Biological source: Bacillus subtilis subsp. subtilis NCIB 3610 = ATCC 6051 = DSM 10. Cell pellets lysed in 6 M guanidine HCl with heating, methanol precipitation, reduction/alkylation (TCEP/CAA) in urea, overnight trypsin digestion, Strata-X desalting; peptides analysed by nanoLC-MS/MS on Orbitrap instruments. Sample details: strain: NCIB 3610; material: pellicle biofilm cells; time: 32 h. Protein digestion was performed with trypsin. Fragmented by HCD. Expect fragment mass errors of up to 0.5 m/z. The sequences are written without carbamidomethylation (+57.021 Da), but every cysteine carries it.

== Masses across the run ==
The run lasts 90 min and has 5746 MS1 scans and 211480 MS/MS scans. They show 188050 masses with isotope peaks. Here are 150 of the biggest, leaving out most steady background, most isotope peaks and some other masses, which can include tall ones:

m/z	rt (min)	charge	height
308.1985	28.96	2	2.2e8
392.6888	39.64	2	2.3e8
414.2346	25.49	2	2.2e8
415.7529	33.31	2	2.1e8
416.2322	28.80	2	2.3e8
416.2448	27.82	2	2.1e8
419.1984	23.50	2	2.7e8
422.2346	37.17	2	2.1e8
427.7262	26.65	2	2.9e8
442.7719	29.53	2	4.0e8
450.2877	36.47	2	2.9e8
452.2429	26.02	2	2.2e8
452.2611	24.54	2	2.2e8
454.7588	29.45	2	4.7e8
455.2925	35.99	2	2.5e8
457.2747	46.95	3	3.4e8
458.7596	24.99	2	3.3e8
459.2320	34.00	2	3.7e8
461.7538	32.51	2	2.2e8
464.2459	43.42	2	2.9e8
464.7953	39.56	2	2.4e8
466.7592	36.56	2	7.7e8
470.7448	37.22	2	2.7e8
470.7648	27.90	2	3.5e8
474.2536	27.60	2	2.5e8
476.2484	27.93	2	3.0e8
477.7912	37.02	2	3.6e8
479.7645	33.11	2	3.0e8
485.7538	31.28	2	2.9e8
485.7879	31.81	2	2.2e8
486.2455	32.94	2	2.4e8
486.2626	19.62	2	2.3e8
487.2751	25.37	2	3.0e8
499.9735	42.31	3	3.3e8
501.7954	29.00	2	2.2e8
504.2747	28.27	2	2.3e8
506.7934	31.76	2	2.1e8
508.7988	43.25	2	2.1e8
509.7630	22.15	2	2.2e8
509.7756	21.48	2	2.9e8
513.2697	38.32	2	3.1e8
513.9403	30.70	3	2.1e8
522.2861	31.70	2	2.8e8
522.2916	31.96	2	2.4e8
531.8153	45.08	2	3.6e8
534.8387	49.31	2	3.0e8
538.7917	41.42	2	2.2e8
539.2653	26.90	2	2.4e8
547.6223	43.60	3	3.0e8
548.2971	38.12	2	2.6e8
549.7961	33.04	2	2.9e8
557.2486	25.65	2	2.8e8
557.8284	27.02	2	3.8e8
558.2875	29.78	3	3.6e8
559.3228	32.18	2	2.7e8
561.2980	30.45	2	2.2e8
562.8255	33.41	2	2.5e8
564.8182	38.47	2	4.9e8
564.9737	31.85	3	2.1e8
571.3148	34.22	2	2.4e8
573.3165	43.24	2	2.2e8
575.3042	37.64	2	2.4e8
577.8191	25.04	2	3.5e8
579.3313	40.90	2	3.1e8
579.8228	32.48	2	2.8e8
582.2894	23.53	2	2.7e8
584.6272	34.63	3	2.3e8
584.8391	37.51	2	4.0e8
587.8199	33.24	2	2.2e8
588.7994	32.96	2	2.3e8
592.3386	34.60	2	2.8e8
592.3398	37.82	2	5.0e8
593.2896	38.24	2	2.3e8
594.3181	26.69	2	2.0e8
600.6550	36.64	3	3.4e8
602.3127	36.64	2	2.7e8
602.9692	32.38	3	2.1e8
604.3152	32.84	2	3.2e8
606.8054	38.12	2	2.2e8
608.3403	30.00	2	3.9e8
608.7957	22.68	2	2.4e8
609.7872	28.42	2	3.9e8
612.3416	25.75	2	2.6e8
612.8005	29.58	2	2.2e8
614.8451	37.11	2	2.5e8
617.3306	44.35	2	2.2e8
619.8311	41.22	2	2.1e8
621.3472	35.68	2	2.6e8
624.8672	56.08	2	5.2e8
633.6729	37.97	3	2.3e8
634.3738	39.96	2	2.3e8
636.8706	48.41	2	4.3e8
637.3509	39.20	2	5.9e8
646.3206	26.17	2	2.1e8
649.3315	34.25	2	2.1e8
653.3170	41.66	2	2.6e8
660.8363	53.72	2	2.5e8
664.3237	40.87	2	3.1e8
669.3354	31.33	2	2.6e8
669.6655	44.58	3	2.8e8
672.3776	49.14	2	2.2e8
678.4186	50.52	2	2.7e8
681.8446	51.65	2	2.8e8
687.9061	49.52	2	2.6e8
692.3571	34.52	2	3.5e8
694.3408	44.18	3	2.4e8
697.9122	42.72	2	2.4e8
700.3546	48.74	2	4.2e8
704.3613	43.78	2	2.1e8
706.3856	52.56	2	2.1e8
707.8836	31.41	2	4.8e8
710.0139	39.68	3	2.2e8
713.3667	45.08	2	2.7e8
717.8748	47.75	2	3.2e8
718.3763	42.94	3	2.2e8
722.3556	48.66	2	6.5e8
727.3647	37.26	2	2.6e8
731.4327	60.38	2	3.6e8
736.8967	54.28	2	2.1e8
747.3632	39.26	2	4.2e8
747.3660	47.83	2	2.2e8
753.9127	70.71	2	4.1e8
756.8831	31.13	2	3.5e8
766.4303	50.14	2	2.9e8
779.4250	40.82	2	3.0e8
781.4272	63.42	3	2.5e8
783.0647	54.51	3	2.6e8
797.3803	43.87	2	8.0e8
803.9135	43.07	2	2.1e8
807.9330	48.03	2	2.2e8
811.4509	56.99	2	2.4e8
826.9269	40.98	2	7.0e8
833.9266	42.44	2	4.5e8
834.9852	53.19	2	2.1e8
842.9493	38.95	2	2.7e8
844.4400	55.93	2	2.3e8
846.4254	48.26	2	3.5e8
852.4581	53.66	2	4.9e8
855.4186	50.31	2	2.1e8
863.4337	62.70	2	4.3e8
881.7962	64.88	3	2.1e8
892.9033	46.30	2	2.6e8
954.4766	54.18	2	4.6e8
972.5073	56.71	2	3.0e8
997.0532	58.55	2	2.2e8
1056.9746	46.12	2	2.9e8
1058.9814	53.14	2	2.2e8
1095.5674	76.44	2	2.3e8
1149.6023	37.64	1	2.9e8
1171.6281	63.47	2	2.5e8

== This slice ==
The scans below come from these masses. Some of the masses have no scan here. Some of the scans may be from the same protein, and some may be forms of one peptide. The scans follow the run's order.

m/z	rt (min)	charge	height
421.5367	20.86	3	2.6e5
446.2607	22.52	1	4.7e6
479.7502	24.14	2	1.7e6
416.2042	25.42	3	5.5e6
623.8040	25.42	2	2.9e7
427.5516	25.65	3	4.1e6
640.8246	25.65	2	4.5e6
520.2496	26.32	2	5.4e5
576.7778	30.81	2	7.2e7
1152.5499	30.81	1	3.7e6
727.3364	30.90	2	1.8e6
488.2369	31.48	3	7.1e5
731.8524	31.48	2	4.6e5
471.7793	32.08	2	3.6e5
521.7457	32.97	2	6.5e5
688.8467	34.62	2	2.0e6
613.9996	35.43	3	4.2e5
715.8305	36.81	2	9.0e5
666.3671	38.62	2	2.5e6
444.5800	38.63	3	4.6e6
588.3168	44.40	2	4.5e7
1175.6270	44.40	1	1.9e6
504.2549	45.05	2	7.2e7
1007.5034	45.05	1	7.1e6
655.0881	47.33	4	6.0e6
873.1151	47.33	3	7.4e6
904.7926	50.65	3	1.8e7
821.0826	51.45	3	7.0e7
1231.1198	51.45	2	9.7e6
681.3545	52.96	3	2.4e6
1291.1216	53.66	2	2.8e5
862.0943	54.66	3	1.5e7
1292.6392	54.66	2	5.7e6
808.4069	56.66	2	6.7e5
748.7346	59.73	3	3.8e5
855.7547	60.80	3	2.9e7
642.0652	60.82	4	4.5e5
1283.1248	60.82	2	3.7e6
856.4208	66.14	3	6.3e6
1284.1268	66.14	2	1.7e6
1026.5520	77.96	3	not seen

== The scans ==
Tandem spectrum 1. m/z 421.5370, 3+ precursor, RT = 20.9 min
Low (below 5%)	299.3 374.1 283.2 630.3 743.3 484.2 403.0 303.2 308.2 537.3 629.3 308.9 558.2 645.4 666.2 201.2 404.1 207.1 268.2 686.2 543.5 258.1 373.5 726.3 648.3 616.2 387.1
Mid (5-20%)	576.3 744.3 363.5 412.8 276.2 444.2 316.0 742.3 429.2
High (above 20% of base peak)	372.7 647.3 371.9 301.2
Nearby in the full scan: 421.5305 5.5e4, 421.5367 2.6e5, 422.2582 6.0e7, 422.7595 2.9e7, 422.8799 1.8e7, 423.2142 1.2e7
Suggested sequence: HQM[Oxidation]ALEYAAGR
Confidence: fairly high, 90%
Identified fragments: {"363.5": "b6^2+", "299.3": "b5^2+", "374.1": "y4", "484.2": "b4", "303.2": "y3", "537.3": "y5", "666.2": "y6", "726.3": "b6"}

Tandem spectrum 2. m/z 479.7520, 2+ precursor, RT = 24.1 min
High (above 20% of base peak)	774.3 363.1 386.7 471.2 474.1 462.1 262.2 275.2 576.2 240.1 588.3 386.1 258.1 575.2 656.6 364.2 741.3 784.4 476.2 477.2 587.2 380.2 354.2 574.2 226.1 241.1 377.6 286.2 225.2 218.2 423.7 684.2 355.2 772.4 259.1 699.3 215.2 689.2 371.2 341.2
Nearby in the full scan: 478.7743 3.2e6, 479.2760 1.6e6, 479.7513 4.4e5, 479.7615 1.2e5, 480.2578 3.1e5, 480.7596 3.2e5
Suggested sequence: no peptide assigned

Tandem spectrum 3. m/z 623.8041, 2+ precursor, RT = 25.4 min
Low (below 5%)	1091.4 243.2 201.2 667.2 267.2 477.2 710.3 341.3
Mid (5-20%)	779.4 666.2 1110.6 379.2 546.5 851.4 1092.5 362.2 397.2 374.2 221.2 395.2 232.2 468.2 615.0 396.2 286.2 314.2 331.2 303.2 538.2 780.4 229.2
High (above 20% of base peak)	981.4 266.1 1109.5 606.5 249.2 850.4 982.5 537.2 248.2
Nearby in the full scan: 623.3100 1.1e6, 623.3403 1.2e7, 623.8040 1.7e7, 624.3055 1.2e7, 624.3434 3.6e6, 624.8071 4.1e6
Relative to scan 1, this peptide measures about 16.00 Da lighter. The peaks in common include that scan's y3, y4, y5 and y6. Shifted by that mass: that scan's b4 to 468.2, b6 to 710.3.
Suggested sequence: HQMALEYAAGR
Confidence: high, 99%
Identified fragments: {"981.4": "y9", "266.1": "b2", "1109.5": "y10", "249.2": "b2-NH3", "850.4": "y8", "982.5": "y9 isotope", "537.2": "y5", "248.2": "b2-H2O", "779.4": "y7", "666.2": "y6", "1110.6": "y10 isotope", "379.2": "b3-H2O", "546.5": "y10-H2O^2+", "851.4": "y8 isotope", "1092.5": "y10-NH3", "397.2": "b3", "374.2": "y4", "232.2": "y2", "468.2": "b4", "615.0": "precursor-H2O^2+", "286.2": "y3-NH3", "303.2": "y3", "538.2": "y5 isotope", "780.4": "y7 isotope", "1091.4": "y10-H2O", "667.2": "y6 isotope", "710.3": "b6"}

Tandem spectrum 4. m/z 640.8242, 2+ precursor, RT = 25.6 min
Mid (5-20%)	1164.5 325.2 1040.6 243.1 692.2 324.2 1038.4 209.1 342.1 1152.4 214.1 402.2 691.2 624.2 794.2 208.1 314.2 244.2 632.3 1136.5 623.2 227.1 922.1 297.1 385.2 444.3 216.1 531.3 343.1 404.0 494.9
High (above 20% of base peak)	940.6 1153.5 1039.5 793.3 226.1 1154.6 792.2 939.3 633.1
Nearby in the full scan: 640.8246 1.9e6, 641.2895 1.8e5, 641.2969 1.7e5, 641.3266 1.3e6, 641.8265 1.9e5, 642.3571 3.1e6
Suggested sequence: KNVFTCENIR
Confidence: high, 99%
Identified fragments: {"226.1": "b2-NH3", "792.2": "y6", "939.3": "y7", "243.1": "b2", "324.2": "b3-H2O", "1038.4": "y8", "342.1": "b3", "1152.4": "y9", "402.2": "y3", "691.2": "y5", "314.2": "a3", "922.1": "y7-NH3", "385.2": "y3-NH3", "531.3": "y4"}

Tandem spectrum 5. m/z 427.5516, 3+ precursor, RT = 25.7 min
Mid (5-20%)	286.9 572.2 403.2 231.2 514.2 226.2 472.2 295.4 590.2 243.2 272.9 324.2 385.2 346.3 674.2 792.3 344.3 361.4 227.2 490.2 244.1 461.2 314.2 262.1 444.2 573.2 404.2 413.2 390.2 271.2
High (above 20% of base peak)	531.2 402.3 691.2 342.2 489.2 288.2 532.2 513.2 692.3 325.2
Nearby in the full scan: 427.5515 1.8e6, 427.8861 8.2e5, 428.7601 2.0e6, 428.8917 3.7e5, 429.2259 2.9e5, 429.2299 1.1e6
The same neutral mass as scan 4, at another charge and at about the same time. Recurring here: that scan's b2, b3, y3, y4, y5 and y6.
Suggested sequence: KNVFTCENIR
Confidence: high, 99%
Identified fragments: {"531.2": "y4", "402.3": "y3", "691.2": "y5", "342.2": "b3", "489.2": "b4", "288.2": "y2", "532.2": "y4 isotope", "513.2": "y4-H2O", "692.3": "y5 isotope", "325.2": "b3-NH3", "403.2": "y3 isotope", "472.2": "b4-NH3", "590.2": "b5", "243.2": "b2", "324.2": "b3-H2O", "385.2": "y3-NH3", "346.3": "y5^2+", "792.3": "y6", "490.2": "b4 isotope", "461.2": "a4 or y7-H2O^2+", "314.2": "a3", "271.2": "y2-NH3"}

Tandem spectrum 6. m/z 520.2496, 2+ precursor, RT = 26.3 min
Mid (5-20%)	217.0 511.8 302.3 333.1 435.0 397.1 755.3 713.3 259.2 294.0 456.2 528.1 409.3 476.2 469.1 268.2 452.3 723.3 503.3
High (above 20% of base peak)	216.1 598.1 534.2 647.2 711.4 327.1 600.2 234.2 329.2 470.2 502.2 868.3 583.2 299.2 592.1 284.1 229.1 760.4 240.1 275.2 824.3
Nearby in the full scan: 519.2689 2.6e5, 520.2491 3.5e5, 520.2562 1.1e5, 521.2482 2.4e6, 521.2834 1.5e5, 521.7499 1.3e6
Suggested sequence: TNLLEM[Oxidation]M[Oxidation]R
Confidence: high, 98%
Identified fragments: {"216.1": "b2", "598.1": "y4", "711.4": "y5", "329.2": "b3", "824.3": "y6", "469.1": "y3"}

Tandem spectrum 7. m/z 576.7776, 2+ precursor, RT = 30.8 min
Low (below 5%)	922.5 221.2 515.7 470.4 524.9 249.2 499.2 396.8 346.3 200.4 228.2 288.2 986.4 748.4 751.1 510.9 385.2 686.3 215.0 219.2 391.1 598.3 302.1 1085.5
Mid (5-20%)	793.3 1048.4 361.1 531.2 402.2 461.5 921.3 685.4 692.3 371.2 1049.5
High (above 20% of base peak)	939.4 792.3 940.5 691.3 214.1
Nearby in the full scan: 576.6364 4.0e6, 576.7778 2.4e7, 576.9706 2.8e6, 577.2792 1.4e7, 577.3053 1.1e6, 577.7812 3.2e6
Against scan 5, this peptide measures about 128.09 Da lighter. Shared peaks include scan 5's y2, y3, y4, y5, y5^2+ and y6. Shifted by that mass: scan 5's b3 to 214.1 (b2 here), b4 to 361.1 (b3 here).
Suggested sequence: NVFTCENIR
Confidence: high, 99%
Identified fragments: {"939.4": "y7", "792.3": "y6", "940.5": "y7 isotope", "691.3": "y5", "214.1": "b2", "793.3": "y6 isotope", "361.1": "b3", "531.2": "y4", "402.2": "y3", "921.3": "y7-H2O", "692.3": "y5 isotope", "922.5": "y7-H2O isotope", "470.4": "y7^2+", "396.8": "y6^2+", "346.3": "y5^2+", "288.2": "y2", "751.1": "b6", "385.2": "y3-NH3"}

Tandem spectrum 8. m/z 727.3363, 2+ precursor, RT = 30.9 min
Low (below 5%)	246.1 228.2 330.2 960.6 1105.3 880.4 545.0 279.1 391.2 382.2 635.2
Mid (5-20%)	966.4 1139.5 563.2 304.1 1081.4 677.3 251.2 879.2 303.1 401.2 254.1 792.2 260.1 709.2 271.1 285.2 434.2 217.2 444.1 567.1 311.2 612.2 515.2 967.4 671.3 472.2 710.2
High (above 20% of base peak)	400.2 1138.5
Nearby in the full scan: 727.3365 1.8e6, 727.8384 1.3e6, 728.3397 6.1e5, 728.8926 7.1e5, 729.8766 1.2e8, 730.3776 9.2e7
Suggested sequence: ALMGDSSDNYPGVK
Confidence: high, 99%
Identified fragments: {"400.2": "y4", "1138.5": "y11", "966.4": "y9", "1139.5": "y11 isotope", "563.2": "y5", "1081.4": "y10", "677.3": "y6", "879.2": "y8", "303.1": "y3", "401.2": "y4 isotope", "792.2": "y7", "285.2": "y3-H2O", "967.4": "y9 isotope", "246.1": "y2", "228.2": "y2-H2O", "880.4": "y8 isotope", "382.2": "y4-H2O", "635.2": "y12^2+"}

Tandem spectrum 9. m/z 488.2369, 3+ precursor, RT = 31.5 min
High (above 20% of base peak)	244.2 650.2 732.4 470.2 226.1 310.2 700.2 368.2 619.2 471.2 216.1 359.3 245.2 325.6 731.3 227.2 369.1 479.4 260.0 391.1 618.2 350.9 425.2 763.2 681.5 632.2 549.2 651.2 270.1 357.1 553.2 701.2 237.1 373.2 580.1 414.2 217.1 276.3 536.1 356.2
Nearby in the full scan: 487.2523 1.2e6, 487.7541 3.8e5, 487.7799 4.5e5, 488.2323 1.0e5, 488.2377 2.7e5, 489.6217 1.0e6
Suggested sequence: TYRNDLFQDYK
Confidence: high, 99%
Identified fragments: {"650.2": "b5", "310.2": "y2", "700.2": "y5", "325.6": "b5^2+", "350.9": "y5^2+", "425.2": "y3", "763.2": "b6", "681.5": "y10^2+", "632.2": "b5-H2O", "651.2": "b5 isotope", "553.2": "y4", "701.2": "y5 isotope", "237.1": "a2", "373.2": "b6-H2O^2+", "536.1": "y4-NH3"}

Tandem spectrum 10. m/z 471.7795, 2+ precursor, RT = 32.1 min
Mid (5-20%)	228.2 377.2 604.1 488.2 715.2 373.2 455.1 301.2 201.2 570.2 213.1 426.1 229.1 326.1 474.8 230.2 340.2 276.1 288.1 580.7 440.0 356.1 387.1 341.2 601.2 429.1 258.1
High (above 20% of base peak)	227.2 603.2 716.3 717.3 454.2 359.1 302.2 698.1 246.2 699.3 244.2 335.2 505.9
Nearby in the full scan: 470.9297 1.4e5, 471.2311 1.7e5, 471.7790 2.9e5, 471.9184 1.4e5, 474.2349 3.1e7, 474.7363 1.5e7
Suggested sequence: LIIPETEK
Confidence: high, 99%
Identified fragments: {"227.2": "b2", "603.2": "y5", "716.3": "y6", "302.2": "y5^2+", "377.2": "y3", "604.1": "y5 isotope", "340.2": "b3", "276.1": "y2", "258.1": "y2-H2O"}

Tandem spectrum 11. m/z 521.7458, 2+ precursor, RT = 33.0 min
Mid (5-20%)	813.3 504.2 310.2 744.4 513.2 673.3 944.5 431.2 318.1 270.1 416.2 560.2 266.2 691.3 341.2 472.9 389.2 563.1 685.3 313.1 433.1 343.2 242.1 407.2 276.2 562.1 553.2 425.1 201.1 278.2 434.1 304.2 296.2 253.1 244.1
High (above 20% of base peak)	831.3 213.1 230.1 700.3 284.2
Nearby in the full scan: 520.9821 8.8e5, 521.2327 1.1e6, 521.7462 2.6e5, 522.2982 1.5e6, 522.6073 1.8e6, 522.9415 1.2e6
Against scan 9, this peptide measures about 420.21 Da lighter. Shared peaks include that scan's y2, y3, y4 and y5. Moved by the same mass: that scan's b5 to 230.1 (b2 here), b6 to 343.2 (b3 here).
Suggested sequence: NDLFQDYK
Confidence: high, 99%
Identified fragments: {"213.1": "b2-NH3", "230.1": "b2", "700.3": "y5", "813.3": "y6", "310.2": "y2", "343.2": "b3", "407.2": "y6^2+ or y3-H2O", "553.2": "y4", "425.1": "y3"}

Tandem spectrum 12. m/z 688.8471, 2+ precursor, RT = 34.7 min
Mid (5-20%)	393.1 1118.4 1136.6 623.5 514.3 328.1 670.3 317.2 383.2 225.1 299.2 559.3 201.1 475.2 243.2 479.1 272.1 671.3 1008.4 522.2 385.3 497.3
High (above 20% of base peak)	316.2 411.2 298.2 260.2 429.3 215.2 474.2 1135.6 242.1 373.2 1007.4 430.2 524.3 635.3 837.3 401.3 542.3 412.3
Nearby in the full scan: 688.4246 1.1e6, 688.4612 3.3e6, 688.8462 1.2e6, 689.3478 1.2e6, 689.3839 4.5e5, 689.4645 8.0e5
Suggested sequence: IQQGLSDLEMSR
Confidence: high, 99%
Identified fragments: {"1135.6": "y10", "242.1": "b2", "1007.4": "y9", "635.3": "y5", "837.3": "y7", "393.1": "y3", "1118.4": "y10-NH3", "1136.6": "y10 isotope", "623.5": "y11-H2O^2+", "225.1": "b2-NH3", "559.3": "y10-H2O^2+", "1008.4": "y9 isotope", "522.2": "y4 or b5-H2O"}

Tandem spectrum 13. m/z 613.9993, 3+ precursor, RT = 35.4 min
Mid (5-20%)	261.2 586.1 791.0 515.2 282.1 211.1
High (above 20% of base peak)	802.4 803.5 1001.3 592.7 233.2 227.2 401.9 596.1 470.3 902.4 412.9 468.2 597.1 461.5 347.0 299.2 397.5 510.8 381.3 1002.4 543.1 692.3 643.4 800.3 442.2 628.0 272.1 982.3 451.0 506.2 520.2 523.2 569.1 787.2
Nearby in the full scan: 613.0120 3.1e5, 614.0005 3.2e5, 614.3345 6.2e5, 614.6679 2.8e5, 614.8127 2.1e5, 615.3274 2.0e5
Suggested sequence: KLAEIHCSVPLACTLK
Confidence: high, 99%
Identified fragments: {"802.4": "y7", "401.9": "y7^2+", "470.3": "b8^2+", "347.0": "b6^2+ or b9^3+", "510.8": "b9-H2O^2+", "692.3": "b6", "643.4": "y11^2+", "800.3": "y14^2+", "442.2": "b4", "451.0": "y8^2+", "520.2": "b9^2+", "261.2": "y4^2+", "791.0": "b14^2+ or y14-H2O^2+"}

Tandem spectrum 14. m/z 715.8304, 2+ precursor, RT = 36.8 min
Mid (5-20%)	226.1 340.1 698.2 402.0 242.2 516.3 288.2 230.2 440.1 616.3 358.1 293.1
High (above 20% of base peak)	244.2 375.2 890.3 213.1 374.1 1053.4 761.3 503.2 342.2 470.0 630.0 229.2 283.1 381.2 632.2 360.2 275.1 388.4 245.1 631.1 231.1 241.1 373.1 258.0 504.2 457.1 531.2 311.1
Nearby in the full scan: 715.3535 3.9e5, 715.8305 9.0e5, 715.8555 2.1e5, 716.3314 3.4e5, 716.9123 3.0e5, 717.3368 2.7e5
Suggested sequence: ETFYEETGVMPK
Confidence: high, 99%
Identified fragments: {"244.2": "y2", "375.2": "y3", "890.3": "y8", "213.1": "b2-H2O", "1053.4": "y9", "761.3": "y7", "381.2": "y7^2+", "632.2": "y6", "360.2": "b3-H2O", "231.1": "b2", "457.1": "y4-NH3", "531.2": "y5", "226.1": "y2-H2O", "358.1": "y3-NH3"}

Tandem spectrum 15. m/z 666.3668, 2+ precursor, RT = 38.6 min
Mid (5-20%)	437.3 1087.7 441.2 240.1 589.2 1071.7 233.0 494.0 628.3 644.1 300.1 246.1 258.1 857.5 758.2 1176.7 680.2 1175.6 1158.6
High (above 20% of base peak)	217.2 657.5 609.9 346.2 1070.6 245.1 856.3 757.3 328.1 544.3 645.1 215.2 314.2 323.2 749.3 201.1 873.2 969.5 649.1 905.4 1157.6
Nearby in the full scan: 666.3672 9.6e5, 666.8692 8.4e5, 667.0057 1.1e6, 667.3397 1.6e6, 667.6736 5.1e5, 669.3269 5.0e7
Suggested sequence: IMTLVEQWRR
Confidence: high, 99%
Identified fragments: {"217.2": "a2", "657.5": "precursor-H2O^2+", "609.9": "y9^2+", "346.2": "b3", "245.1": "b2", "757.3": "y5-NH3", "328.1": "b3-H2O", "544.3": "y8^2+", "645.1": "y4", "314.2": "y2-NH3", "873.2": "y6", "969.5": "y7-NH3", "1157.6": "b9", "437.3": "y6^2+", "1087.7": "y8", "441.2": "b4-H2O", "494.0": "y7^2+", "628.3": "y4-NH3", "758.2": "y5-NH3 isotope", "1158.6": "b9 isotope"}

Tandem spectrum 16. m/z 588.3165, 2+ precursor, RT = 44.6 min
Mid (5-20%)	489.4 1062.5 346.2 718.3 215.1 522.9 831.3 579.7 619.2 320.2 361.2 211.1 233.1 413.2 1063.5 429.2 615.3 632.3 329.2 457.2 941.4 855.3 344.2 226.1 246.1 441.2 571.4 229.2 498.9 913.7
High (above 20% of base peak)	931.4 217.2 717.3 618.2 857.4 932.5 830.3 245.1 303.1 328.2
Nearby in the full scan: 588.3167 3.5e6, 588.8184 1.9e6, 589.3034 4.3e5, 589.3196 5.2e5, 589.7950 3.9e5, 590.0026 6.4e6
Compared with scan 15, the neutral mass is about 156.10 Da lighter. The peaks in common include scan 15's b2 and b3. Moved by the same mass: scan 15's y4 to 489.4 (y3 here), y6 to 717.3 (y5 here), y8 to 931.4 (y7 here).
Suggested sequence: IMTLVEQWR
Confidence: high, 99%
Identified fragments: {"931.4": "y7", "217.2": "a2", "717.3": "y5", "618.2": "y4", "932.5": "y7 isotope", "830.3": "y6", "245.1": "b2", "328.2": "b3-H2O", "489.4": "y3", "1062.5": "y8", "346.2": "b3", "718.3": "y5 isotope", "522.9": "y8-H2O^2+", "831.3": "y6 isotope", "619.2": "y4 isotope", "361.2": "y2", "1063.5": "y8 isotope", "457.2": "y7-H2O^2+", "344.2": "y2-NH3", "441.2": "b4-H2O"}

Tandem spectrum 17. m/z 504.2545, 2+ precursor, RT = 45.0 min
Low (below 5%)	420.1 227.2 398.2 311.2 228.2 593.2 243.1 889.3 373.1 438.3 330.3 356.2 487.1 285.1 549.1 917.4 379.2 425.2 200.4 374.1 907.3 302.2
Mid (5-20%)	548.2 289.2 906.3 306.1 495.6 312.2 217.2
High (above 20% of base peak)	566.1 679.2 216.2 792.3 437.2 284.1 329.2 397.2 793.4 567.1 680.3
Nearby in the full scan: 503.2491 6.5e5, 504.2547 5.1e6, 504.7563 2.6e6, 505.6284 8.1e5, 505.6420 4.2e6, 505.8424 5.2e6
Compared with scan 6, this peptide measures about 31.99 Da lighter. Shared peaks include scan 6's b2 and b3. Shifted by that mass: scan 6's y3 to 437.2, y4 to 566.1, y5 to 679.2, y6 to 792.3.
Suggested sequence: TNLLEMMR
Confidence: high, 99%
Identified fragments: {"566.1": "y4", "679.2": "y5", "216.2": "b2", "792.3": "y6", "437.2": "y3", "329.2": "b3", "793.4": "y6 isotope", "567.1": "y4 isotope", "680.3": "y5 isotope", "548.2": "y4-H2O", "289.2": "y2-NH3", "906.3": "y7", "306.1": "y2", "312.2": "b3-NH3", "420.1": "y3-NH3", "311.2": "b3-H2O", "889.3": "y7-NH3", "438.3": "y3 isotope", "425.2": "b4-NH3", "907.3": "y7 isotope"}

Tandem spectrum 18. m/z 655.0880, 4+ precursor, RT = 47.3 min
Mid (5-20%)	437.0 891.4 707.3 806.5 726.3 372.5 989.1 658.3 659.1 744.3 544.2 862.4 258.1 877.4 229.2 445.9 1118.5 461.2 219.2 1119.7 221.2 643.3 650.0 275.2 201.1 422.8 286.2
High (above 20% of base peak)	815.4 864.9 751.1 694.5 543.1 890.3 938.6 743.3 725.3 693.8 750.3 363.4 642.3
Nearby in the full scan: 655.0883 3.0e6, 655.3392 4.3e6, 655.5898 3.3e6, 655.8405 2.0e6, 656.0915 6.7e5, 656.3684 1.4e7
Suggested sequence: REGAEVTFVELAERPTIEEWQK
Confidence: high, 99%
Identified fragments: {"815.4": "y13^2+ or y6-NH3", "864.9": "y14^2+", "543.1": "b5", "890.3": "b8", "743.3": "b7", "725.3": "b7-H2O", "693.8": "y11^2+", "750.3": "y12^2+", "642.3": "b6", "891.4": "b8 isotope", "707.3": "b13-H2O^2+", "726.3": "b7-H2O isotope", "658.3": "y10^2+", "744.3": "b7 isotope", "544.2": "b5 isotope", "862.4": "a8", "258.1": "a2 or y2-NH3", "445.9": "b8^2+", "1118.5": "b10", "461.2": "y3", "643.3": "b6 isotope", "275.2": "y2", "286.2": "b2"}

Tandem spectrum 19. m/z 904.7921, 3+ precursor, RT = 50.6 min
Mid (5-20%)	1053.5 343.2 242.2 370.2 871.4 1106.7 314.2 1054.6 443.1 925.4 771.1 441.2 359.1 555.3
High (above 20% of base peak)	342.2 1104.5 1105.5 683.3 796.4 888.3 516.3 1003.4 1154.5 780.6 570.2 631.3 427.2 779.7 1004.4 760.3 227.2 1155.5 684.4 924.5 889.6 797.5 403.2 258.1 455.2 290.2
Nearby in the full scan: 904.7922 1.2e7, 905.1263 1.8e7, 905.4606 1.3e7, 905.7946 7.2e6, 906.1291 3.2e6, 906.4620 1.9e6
Suggested sequence: KQIAELLQETPEDITDQEDLLDR
Confidence: high, 99%
Identified fragments: {"342.2": "a3", "1104.5": "y9", "1105.5": "y9 isotope", "683.3": "b6", "796.4": "b7", "888.3": "y7", "516.3": "y4", "1003.4": "y8", "1154.5": "b10", "570.2": "b5", "631.3": "y5", "779.7": "y13^2+", "1004.4": "y8 isotope", "760.3": "y6", "684.4": "b6 isotope", "924.5": "b8", "797.5": "b7 isotope", "403.2": "y3", "290.2": "y2", "1053.5": "b9", "370.2": "b3", "871.4": "y7-NH3", "1054.6": "b9 isotope", "925.4": "b8 isotope", "441.2": "b4"}

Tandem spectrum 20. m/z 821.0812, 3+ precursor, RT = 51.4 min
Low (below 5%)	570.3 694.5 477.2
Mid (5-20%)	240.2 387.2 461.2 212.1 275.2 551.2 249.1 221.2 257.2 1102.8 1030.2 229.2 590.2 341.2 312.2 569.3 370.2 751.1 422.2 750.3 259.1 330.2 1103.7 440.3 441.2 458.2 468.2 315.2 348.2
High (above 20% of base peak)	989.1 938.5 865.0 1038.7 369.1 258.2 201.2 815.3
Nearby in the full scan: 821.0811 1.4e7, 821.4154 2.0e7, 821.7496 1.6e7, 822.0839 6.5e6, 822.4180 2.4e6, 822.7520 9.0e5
Relative to scan 18, the neutral mass is about 156.10 Da lighter. Recurring here: that scan's y2, y3 and y12^2+. Moved by the same mass: scan 18's b5 to 387.2 (b4 here).
Suggested sequence: EGAEVTFVELAERPTIEEWQK
Confidence: fairly high, 90%
Identified fragments: {"369.1": "b4-H2O", "258.2": "b3 or y2-NH3", "240.2": "b3-H2O", "387.2": "b4", "461.2": "y3", "275.2": "y2", "257.2": "y2-H2O", "1102.8": "y18^2+", "590.2": "y4", "569.3": "b6-H2O", "370.2": "b4-H2O isotope", "750.3": "y12^2+", "468.2": "b5-H2O"}

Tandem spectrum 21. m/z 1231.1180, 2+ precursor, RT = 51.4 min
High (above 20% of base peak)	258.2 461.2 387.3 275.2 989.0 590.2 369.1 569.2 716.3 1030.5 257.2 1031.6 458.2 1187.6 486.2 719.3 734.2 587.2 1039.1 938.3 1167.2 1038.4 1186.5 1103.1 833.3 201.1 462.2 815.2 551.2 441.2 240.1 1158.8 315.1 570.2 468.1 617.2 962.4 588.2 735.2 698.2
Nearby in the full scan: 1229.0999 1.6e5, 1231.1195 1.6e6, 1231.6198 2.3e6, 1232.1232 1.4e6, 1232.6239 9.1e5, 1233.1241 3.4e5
Same neutral mass as scan 20, in a different charge state and at about the same time. Shared peaks include that scan's b4, y2, y3 and y4.
Suggested sequence: EGAEVTFVELAERPTIEEWQK
Confidence: high, 99%
Identified fragments: {"258.2": "b3", "461.2": "y3", "387.3": "b4", "275.2": "y2", "590.2": "y4", "369.1": "b4-H2O", "569.2": "b6-H2O", "716.3": "b7-H2O or b13^2+", "1030.5": "y8", "257.2": "y2-H2O", "458.2": "a5", "486.2": "b5", "719.3": "y5", "734.2": "b7", "587.2": "b6", "1186.5": "y9", "833.3": "b8", "462.2": "y3 isotope", "240.1": "b3-H2O", "570.2": "b6-H2O isotope", "468.1": "b5-H2O", "962.4": "b9", "735.2": "b7 isotope"}

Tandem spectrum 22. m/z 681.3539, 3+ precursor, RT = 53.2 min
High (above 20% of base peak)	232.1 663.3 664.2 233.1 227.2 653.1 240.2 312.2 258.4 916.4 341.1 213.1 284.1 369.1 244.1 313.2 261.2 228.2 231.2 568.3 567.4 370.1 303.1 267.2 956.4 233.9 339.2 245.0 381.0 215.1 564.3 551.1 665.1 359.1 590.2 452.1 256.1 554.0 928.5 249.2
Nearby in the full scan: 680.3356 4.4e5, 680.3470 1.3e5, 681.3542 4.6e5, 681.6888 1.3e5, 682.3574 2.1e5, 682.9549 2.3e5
Suggested sequence: no peptide assigned

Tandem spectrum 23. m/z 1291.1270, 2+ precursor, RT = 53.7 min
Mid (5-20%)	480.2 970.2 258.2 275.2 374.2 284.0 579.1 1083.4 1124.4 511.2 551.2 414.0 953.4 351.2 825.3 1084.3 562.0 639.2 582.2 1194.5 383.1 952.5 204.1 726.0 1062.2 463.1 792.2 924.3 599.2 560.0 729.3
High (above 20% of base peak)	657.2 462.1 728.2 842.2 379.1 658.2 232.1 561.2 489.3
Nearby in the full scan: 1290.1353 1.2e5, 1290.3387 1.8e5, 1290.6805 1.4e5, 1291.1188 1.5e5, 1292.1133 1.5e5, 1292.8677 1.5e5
Suggested sequence: CAFTVM[Oxidation]TDSLLDQLQNAPADVQK
Confidence: fairly high, 90%
Identified fragments: {"657.2": "y6", "462.1": "b4-H2O", "728.2": "y7", "842.2": "y8", "379.1": "b3", "658.2": "y6 isotope", "232.1": "b2", "561.2": "b5-H2O", "489.3": "y4", "480.2": "b4", "970.2": "y9", "258.2": "y2-NH3", "275.2": "y2", "374.2": "y3", "579.1": "b5", "1083.4": "y10", "1124.4": "b10-H2O", "551.2": "a5", "953.4": "y9-NH3", "351.2": "a3", "825.3": "y8-NH3", "1084.3": "y10 isotope", "639.2": "y6-H2O", "1194.5": "y11-NH3", "952.5": "y9-H2O", "204.1": "a2", "726.0": "b6", "463.1": "b4-H2O isotope", "924.3": "b8-H2O", "560.0": "y5", "729.3": "y7 isotope"}

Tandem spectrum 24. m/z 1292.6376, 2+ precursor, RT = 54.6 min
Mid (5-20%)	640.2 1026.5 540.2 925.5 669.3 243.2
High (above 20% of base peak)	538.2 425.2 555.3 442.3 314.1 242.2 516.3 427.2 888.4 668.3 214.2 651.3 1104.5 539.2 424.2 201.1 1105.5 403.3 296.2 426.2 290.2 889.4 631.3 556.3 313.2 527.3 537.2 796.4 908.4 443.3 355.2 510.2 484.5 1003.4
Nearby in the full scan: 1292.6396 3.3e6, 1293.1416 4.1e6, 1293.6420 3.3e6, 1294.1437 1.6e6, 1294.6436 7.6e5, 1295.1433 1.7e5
Relative to scan 19, the neutral mass is about 128.09 Da lighter. Shared peaks include that scan's y2, y3, y4, y5, y7, y8 and y9. Shifted by that mass: that scan's b3 to 242.2 (b2 here), b4 to 313.2 (b3 here), b5 to 442.3 (b4 here), b6 to 555.3 (b5 here), b7 to 668.3 (b6 here).
Suggested sequence: QIAELLQETPEDITDQEDLLDR
Confidence: high, 99%
Identified fragments: {"538.2": "b5-NH3", "425.2": "b4-NH3", "555.3": "b5", "442.3": "b4", "242.2": "b2", "516.3": "y4", "888.4": "y7", "668.3": "b6", "214.2": "a2", "651.3": "b6-NH3", "1104.5": "y9", "539.2": "b5-NH3 isotope", "424.2": "b4-H2O", "1105.5": "y9 isotope", "403.3": "y3", "296.2": "b3-NH3", "426.2": "b4-NH3 isotope", "290.2": "y2", "889.4": "y7 isotope", "631.3": "y5", "556.3": "b5 isotope", "313.2": "b3", "527.3": "a5", "537.2": "b5-H2O", "796.4": "b7", "908.4": "b8-NH3", "443.3": "b4 isotope", "1003.4": "y8", "1026.5": "b9", "925.5": "b8", "669.3": "b6 isotope"}

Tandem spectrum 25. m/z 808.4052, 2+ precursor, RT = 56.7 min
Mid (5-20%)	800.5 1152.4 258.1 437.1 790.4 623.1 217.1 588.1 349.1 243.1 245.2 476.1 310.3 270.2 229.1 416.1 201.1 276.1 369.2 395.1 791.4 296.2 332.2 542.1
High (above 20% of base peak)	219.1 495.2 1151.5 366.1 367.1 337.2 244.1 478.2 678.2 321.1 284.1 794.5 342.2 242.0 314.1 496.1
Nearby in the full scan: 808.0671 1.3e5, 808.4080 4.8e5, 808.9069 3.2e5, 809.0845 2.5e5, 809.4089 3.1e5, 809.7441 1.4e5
Suggested sequence: AFFVGDAVADFSLEK
Confidence: fairly high, 90%
Identified fragments: {"219.1": "b2", "1151.5": "y11", "366.1": "b3", "1152.4": "y11 isotope", "258.1": "y2-H2O", "437.1": "a4", "623.1": "y5", "476.1": "y4", "201.1": "b2-H2O", "276.1": "y2"}

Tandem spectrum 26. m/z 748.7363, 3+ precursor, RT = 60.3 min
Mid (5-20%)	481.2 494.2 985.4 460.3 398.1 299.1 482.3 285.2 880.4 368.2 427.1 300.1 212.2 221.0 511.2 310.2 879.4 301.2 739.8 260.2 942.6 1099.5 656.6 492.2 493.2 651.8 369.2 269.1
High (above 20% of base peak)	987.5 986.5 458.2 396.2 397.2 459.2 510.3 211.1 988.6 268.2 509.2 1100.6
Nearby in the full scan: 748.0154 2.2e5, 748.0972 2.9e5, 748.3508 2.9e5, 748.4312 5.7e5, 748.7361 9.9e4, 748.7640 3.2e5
Suggested sequence: SRFNPGGNLSALDSQVLDIIK
Confidence: fairly high, 90%
Identified fragments: {"458.2": "y8^2+", "879.4": "b17^2+", "260.2": "y2", "651.8": "y12^2+"}

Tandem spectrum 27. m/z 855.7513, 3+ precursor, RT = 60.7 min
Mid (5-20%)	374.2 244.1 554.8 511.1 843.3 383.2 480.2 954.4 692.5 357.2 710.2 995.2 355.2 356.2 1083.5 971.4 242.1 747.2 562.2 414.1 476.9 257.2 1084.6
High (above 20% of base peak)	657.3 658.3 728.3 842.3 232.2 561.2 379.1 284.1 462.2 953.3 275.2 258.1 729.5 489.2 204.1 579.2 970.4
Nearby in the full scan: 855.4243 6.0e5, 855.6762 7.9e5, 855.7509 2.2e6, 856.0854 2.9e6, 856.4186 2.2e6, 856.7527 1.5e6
Against scan 23, this peptide measures about 16.01 Da lighter. Shared peaks include that scan's y2, y3, y4, y6, y7, y8, y9 and y10. Moved by the same mass: scan 23's b6 to 710.2.
Suggested sequence: CAFTVMTDSLLDQLQNAPADVQK
Confidence: high, 99%
Identified fragments: {"657.3": "y6", "658.3": "y6 isotope", "728.3": "y7", "842.3": "y8", "232.2": "b2", "561.2": "b5-H2O", "379.1": "b3", "462.2": "b4-H2O", "275.2": "y2", "258.1": "y2-NH3", "729.5": "y7 isotope", "489.2": "y4", "204.1": "a2", "579.2": "b5", "970.4": "y9", "374.2": "y3", "843.3": "y8 isotope", "480.2": "b4", "357.2": "y3-NH3", "710.2": "b6", "1083.5": "y10", "971.4": "y9 isotope", "562.2": "b5-H2O isotope", "1084.6": "y10 isotope"}

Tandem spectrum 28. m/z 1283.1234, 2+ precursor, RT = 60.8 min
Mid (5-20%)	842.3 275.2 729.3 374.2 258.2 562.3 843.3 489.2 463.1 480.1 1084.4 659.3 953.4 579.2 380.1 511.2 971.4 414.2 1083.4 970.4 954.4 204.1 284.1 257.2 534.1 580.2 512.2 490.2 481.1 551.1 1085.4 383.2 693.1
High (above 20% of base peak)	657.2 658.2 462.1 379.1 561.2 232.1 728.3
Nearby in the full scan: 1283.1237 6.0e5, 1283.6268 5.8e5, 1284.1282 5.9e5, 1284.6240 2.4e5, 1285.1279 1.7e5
Same neutral mass as scan 27, at another charge and at about the same time. Recurring here: scan 27's y2, y3, y4, y6, y7, y8, y9 and y10.
Suggested sequence: CAFTVMTDSLLDQLQNAPADVQK
Confidence: high, 99%
Identified fragments: {"657.2": "y6", "462.1": "b4-H2O", "379.1": "b3", "561.2": "b5-H2O", "232.1": "b2", "728.3": "y7", "842.3": "y8", "275.2": "y2", "374.2": "y3", "258.2": "y2-NH3", "489.2": "y4", "480.1": "b4", "953.4": "y9-NH3", "579.2": "b5", "1083.4": "y10", "970.4": "y9", "204.1": "a2", "257.2": "y2-H2O", "551.1": "a5", "693.1": "b6-NH3"}

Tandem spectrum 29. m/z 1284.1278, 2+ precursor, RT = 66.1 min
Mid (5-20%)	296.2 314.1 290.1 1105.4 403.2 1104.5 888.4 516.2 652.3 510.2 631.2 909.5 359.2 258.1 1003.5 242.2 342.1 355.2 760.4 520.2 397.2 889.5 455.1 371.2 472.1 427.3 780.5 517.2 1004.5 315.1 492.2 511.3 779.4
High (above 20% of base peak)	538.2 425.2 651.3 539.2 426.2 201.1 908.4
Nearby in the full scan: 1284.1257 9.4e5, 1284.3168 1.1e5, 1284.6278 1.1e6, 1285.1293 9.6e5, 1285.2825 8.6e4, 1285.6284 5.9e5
Against scan 24, this peptide measures about 17.02 Da lighter. The peaks in common include scan 24's y2, y3, y4, y5, y7, y8 and y9. Moved by the same mass: scan 24's b3 to 296.2, b4 to 425.2, b5 to 538.2, b6 to 651.3, b7 to 779.4.
Suggested sequence: [Gln->pyro-Glu]-QIAELLQETPEDITDQEDLLDR
Confidence: high, 99%
Identified fragments: {"538.2": "b5", "425.2": "b4", "651.3": "b6", "539.2": "b5 isotope", "426.2": "b4 isotope", "908.4": "b8", "296.2": "b3", "290.1": "y2", "403.2": "y3", "1104.5": "y9", "888.4": "y7", "516.2": "y4", "652.3": "b6 isotope", "510.2": "a5", "631.2": "y5", "909.5": "b8 isotope", "1003.5": "y8", "760.4": "y6", "520.2": "b5-H2O", "397.2": "a4", "889.5": "y7 isotope", "517.2": "y4 isotope", "1004.5": "y8 isotope", "779.4": "b7"}

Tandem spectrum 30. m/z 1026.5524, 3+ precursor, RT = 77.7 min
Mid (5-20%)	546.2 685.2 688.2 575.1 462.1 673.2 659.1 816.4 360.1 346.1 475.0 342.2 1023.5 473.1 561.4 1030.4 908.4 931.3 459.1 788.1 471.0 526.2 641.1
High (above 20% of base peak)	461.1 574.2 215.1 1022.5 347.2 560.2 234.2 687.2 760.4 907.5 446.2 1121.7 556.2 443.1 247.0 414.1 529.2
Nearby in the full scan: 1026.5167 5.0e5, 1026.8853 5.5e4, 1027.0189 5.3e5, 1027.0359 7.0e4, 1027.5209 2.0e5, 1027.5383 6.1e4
Suggested sequence: unknown

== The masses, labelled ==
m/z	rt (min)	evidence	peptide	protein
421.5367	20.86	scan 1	HQM[Oxidation]ALEYAAGR	dhbB
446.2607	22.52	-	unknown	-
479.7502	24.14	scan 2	unknown	-
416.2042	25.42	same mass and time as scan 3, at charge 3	HQMALEYAAGR	dhbB
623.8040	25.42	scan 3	HQMALEYAAGR	dhbB
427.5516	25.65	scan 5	KNVFTCENIR	dhbB
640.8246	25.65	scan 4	KNVFTCENIR	dhbB
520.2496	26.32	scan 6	TNLLEM[Oxidation]M[Oxidation]R	dhbB
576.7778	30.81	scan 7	NVFTCENIR	dhbB
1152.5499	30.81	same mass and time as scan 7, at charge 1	NVFTCENIR	dhbB
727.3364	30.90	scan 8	ALMGDSSDNYPGVK	ypcP
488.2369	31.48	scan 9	TYRNDLFQDYK	ypcP
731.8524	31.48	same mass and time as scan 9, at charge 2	TYRNDLFQDYK	ypcP
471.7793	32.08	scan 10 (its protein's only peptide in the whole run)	LIIPETEK	yutK (rests on one peptide)
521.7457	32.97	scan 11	NDLFQDYK	ypcP
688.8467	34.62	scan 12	IQQGLSDLEMSR	ypcP
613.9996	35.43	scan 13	KLAEIHCSVPLACTLK	ypcP
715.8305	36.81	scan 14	ETFYEETGVMPK	ypcP
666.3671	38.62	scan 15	IMTLVEQWRR	dhbB
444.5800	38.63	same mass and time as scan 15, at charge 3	IMTLVEQWRR	dhbB
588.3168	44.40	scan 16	IMTLVEQWR	dhbB
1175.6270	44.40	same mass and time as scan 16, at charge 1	IMTLVEQWR	dhbB
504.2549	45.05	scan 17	TNLLEMMR	dhbB
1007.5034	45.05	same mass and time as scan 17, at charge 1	TNLLEMMR	dhbB
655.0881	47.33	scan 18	REGAEVTFVELAERPTIEEWQK	dhbB
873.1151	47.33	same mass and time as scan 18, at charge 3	REGAEVTFVELAERPTIEEWQK	dhbB
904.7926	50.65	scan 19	KQIAELLQETPEDITDQEDLLDR	dhbB
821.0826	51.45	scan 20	EGAEVTFVELAERPTIEEWQK	dhbB
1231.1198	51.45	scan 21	EGAEVTFVELAERPTIEEWQK	dhbB
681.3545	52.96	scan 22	unknown	-
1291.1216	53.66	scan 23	CAFTVM[Oxidation]TDSLLDQLQNAPADVQK	dhbB
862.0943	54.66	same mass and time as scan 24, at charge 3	QIAELLQETPEDITDQEDLLDR	dhbB
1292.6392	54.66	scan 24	QIAELLQETPEDITDQEDLLDR	dhbB
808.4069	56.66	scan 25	AFFVGDAVADFSLEK	dhbB
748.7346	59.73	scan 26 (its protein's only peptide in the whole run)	SRFNPGGNLSALDSQVLDIIK	YolB (A0A0D1KQF9) (rests on one peptide)
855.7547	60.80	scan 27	CAFTVMTDSLLDQLQNAPADVQK	dhbB
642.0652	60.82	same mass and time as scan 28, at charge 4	CAFTVMTDSLLDQLQNAPADVQK	dhbB
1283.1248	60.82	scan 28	CAFTVMTDSLLDQLQNAPADVQK	dhbB
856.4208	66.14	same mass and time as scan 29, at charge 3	[Gln->pyro-Glu]-QIAELLQETPEDITDQEDLLDR	dhbB
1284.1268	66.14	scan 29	[Gln->pyro-Glu]-QIAELLQETPEDITDQEDLLDR	dhbB
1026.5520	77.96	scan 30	unknown	-

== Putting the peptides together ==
- Scans 1, 3, 4, 5, 6, 7, 15, 16, 17, 18, 19, 20, 21, 23, 24, 25, 27, 28 and 29: 12 peptides of Isochorismatase (dhbB, P45743). These scans cover residues 132-139, 171-219, 227-259 and 266-296 of its 312 residues.
- Scans 8, 9, 11, 12, 13 and 14: 6 peptides of 5'-3' exonuclease (ypcP, P54161). These scans cover residues 69-79, 167-178, 185-198 and 233-260 of its 296 residues.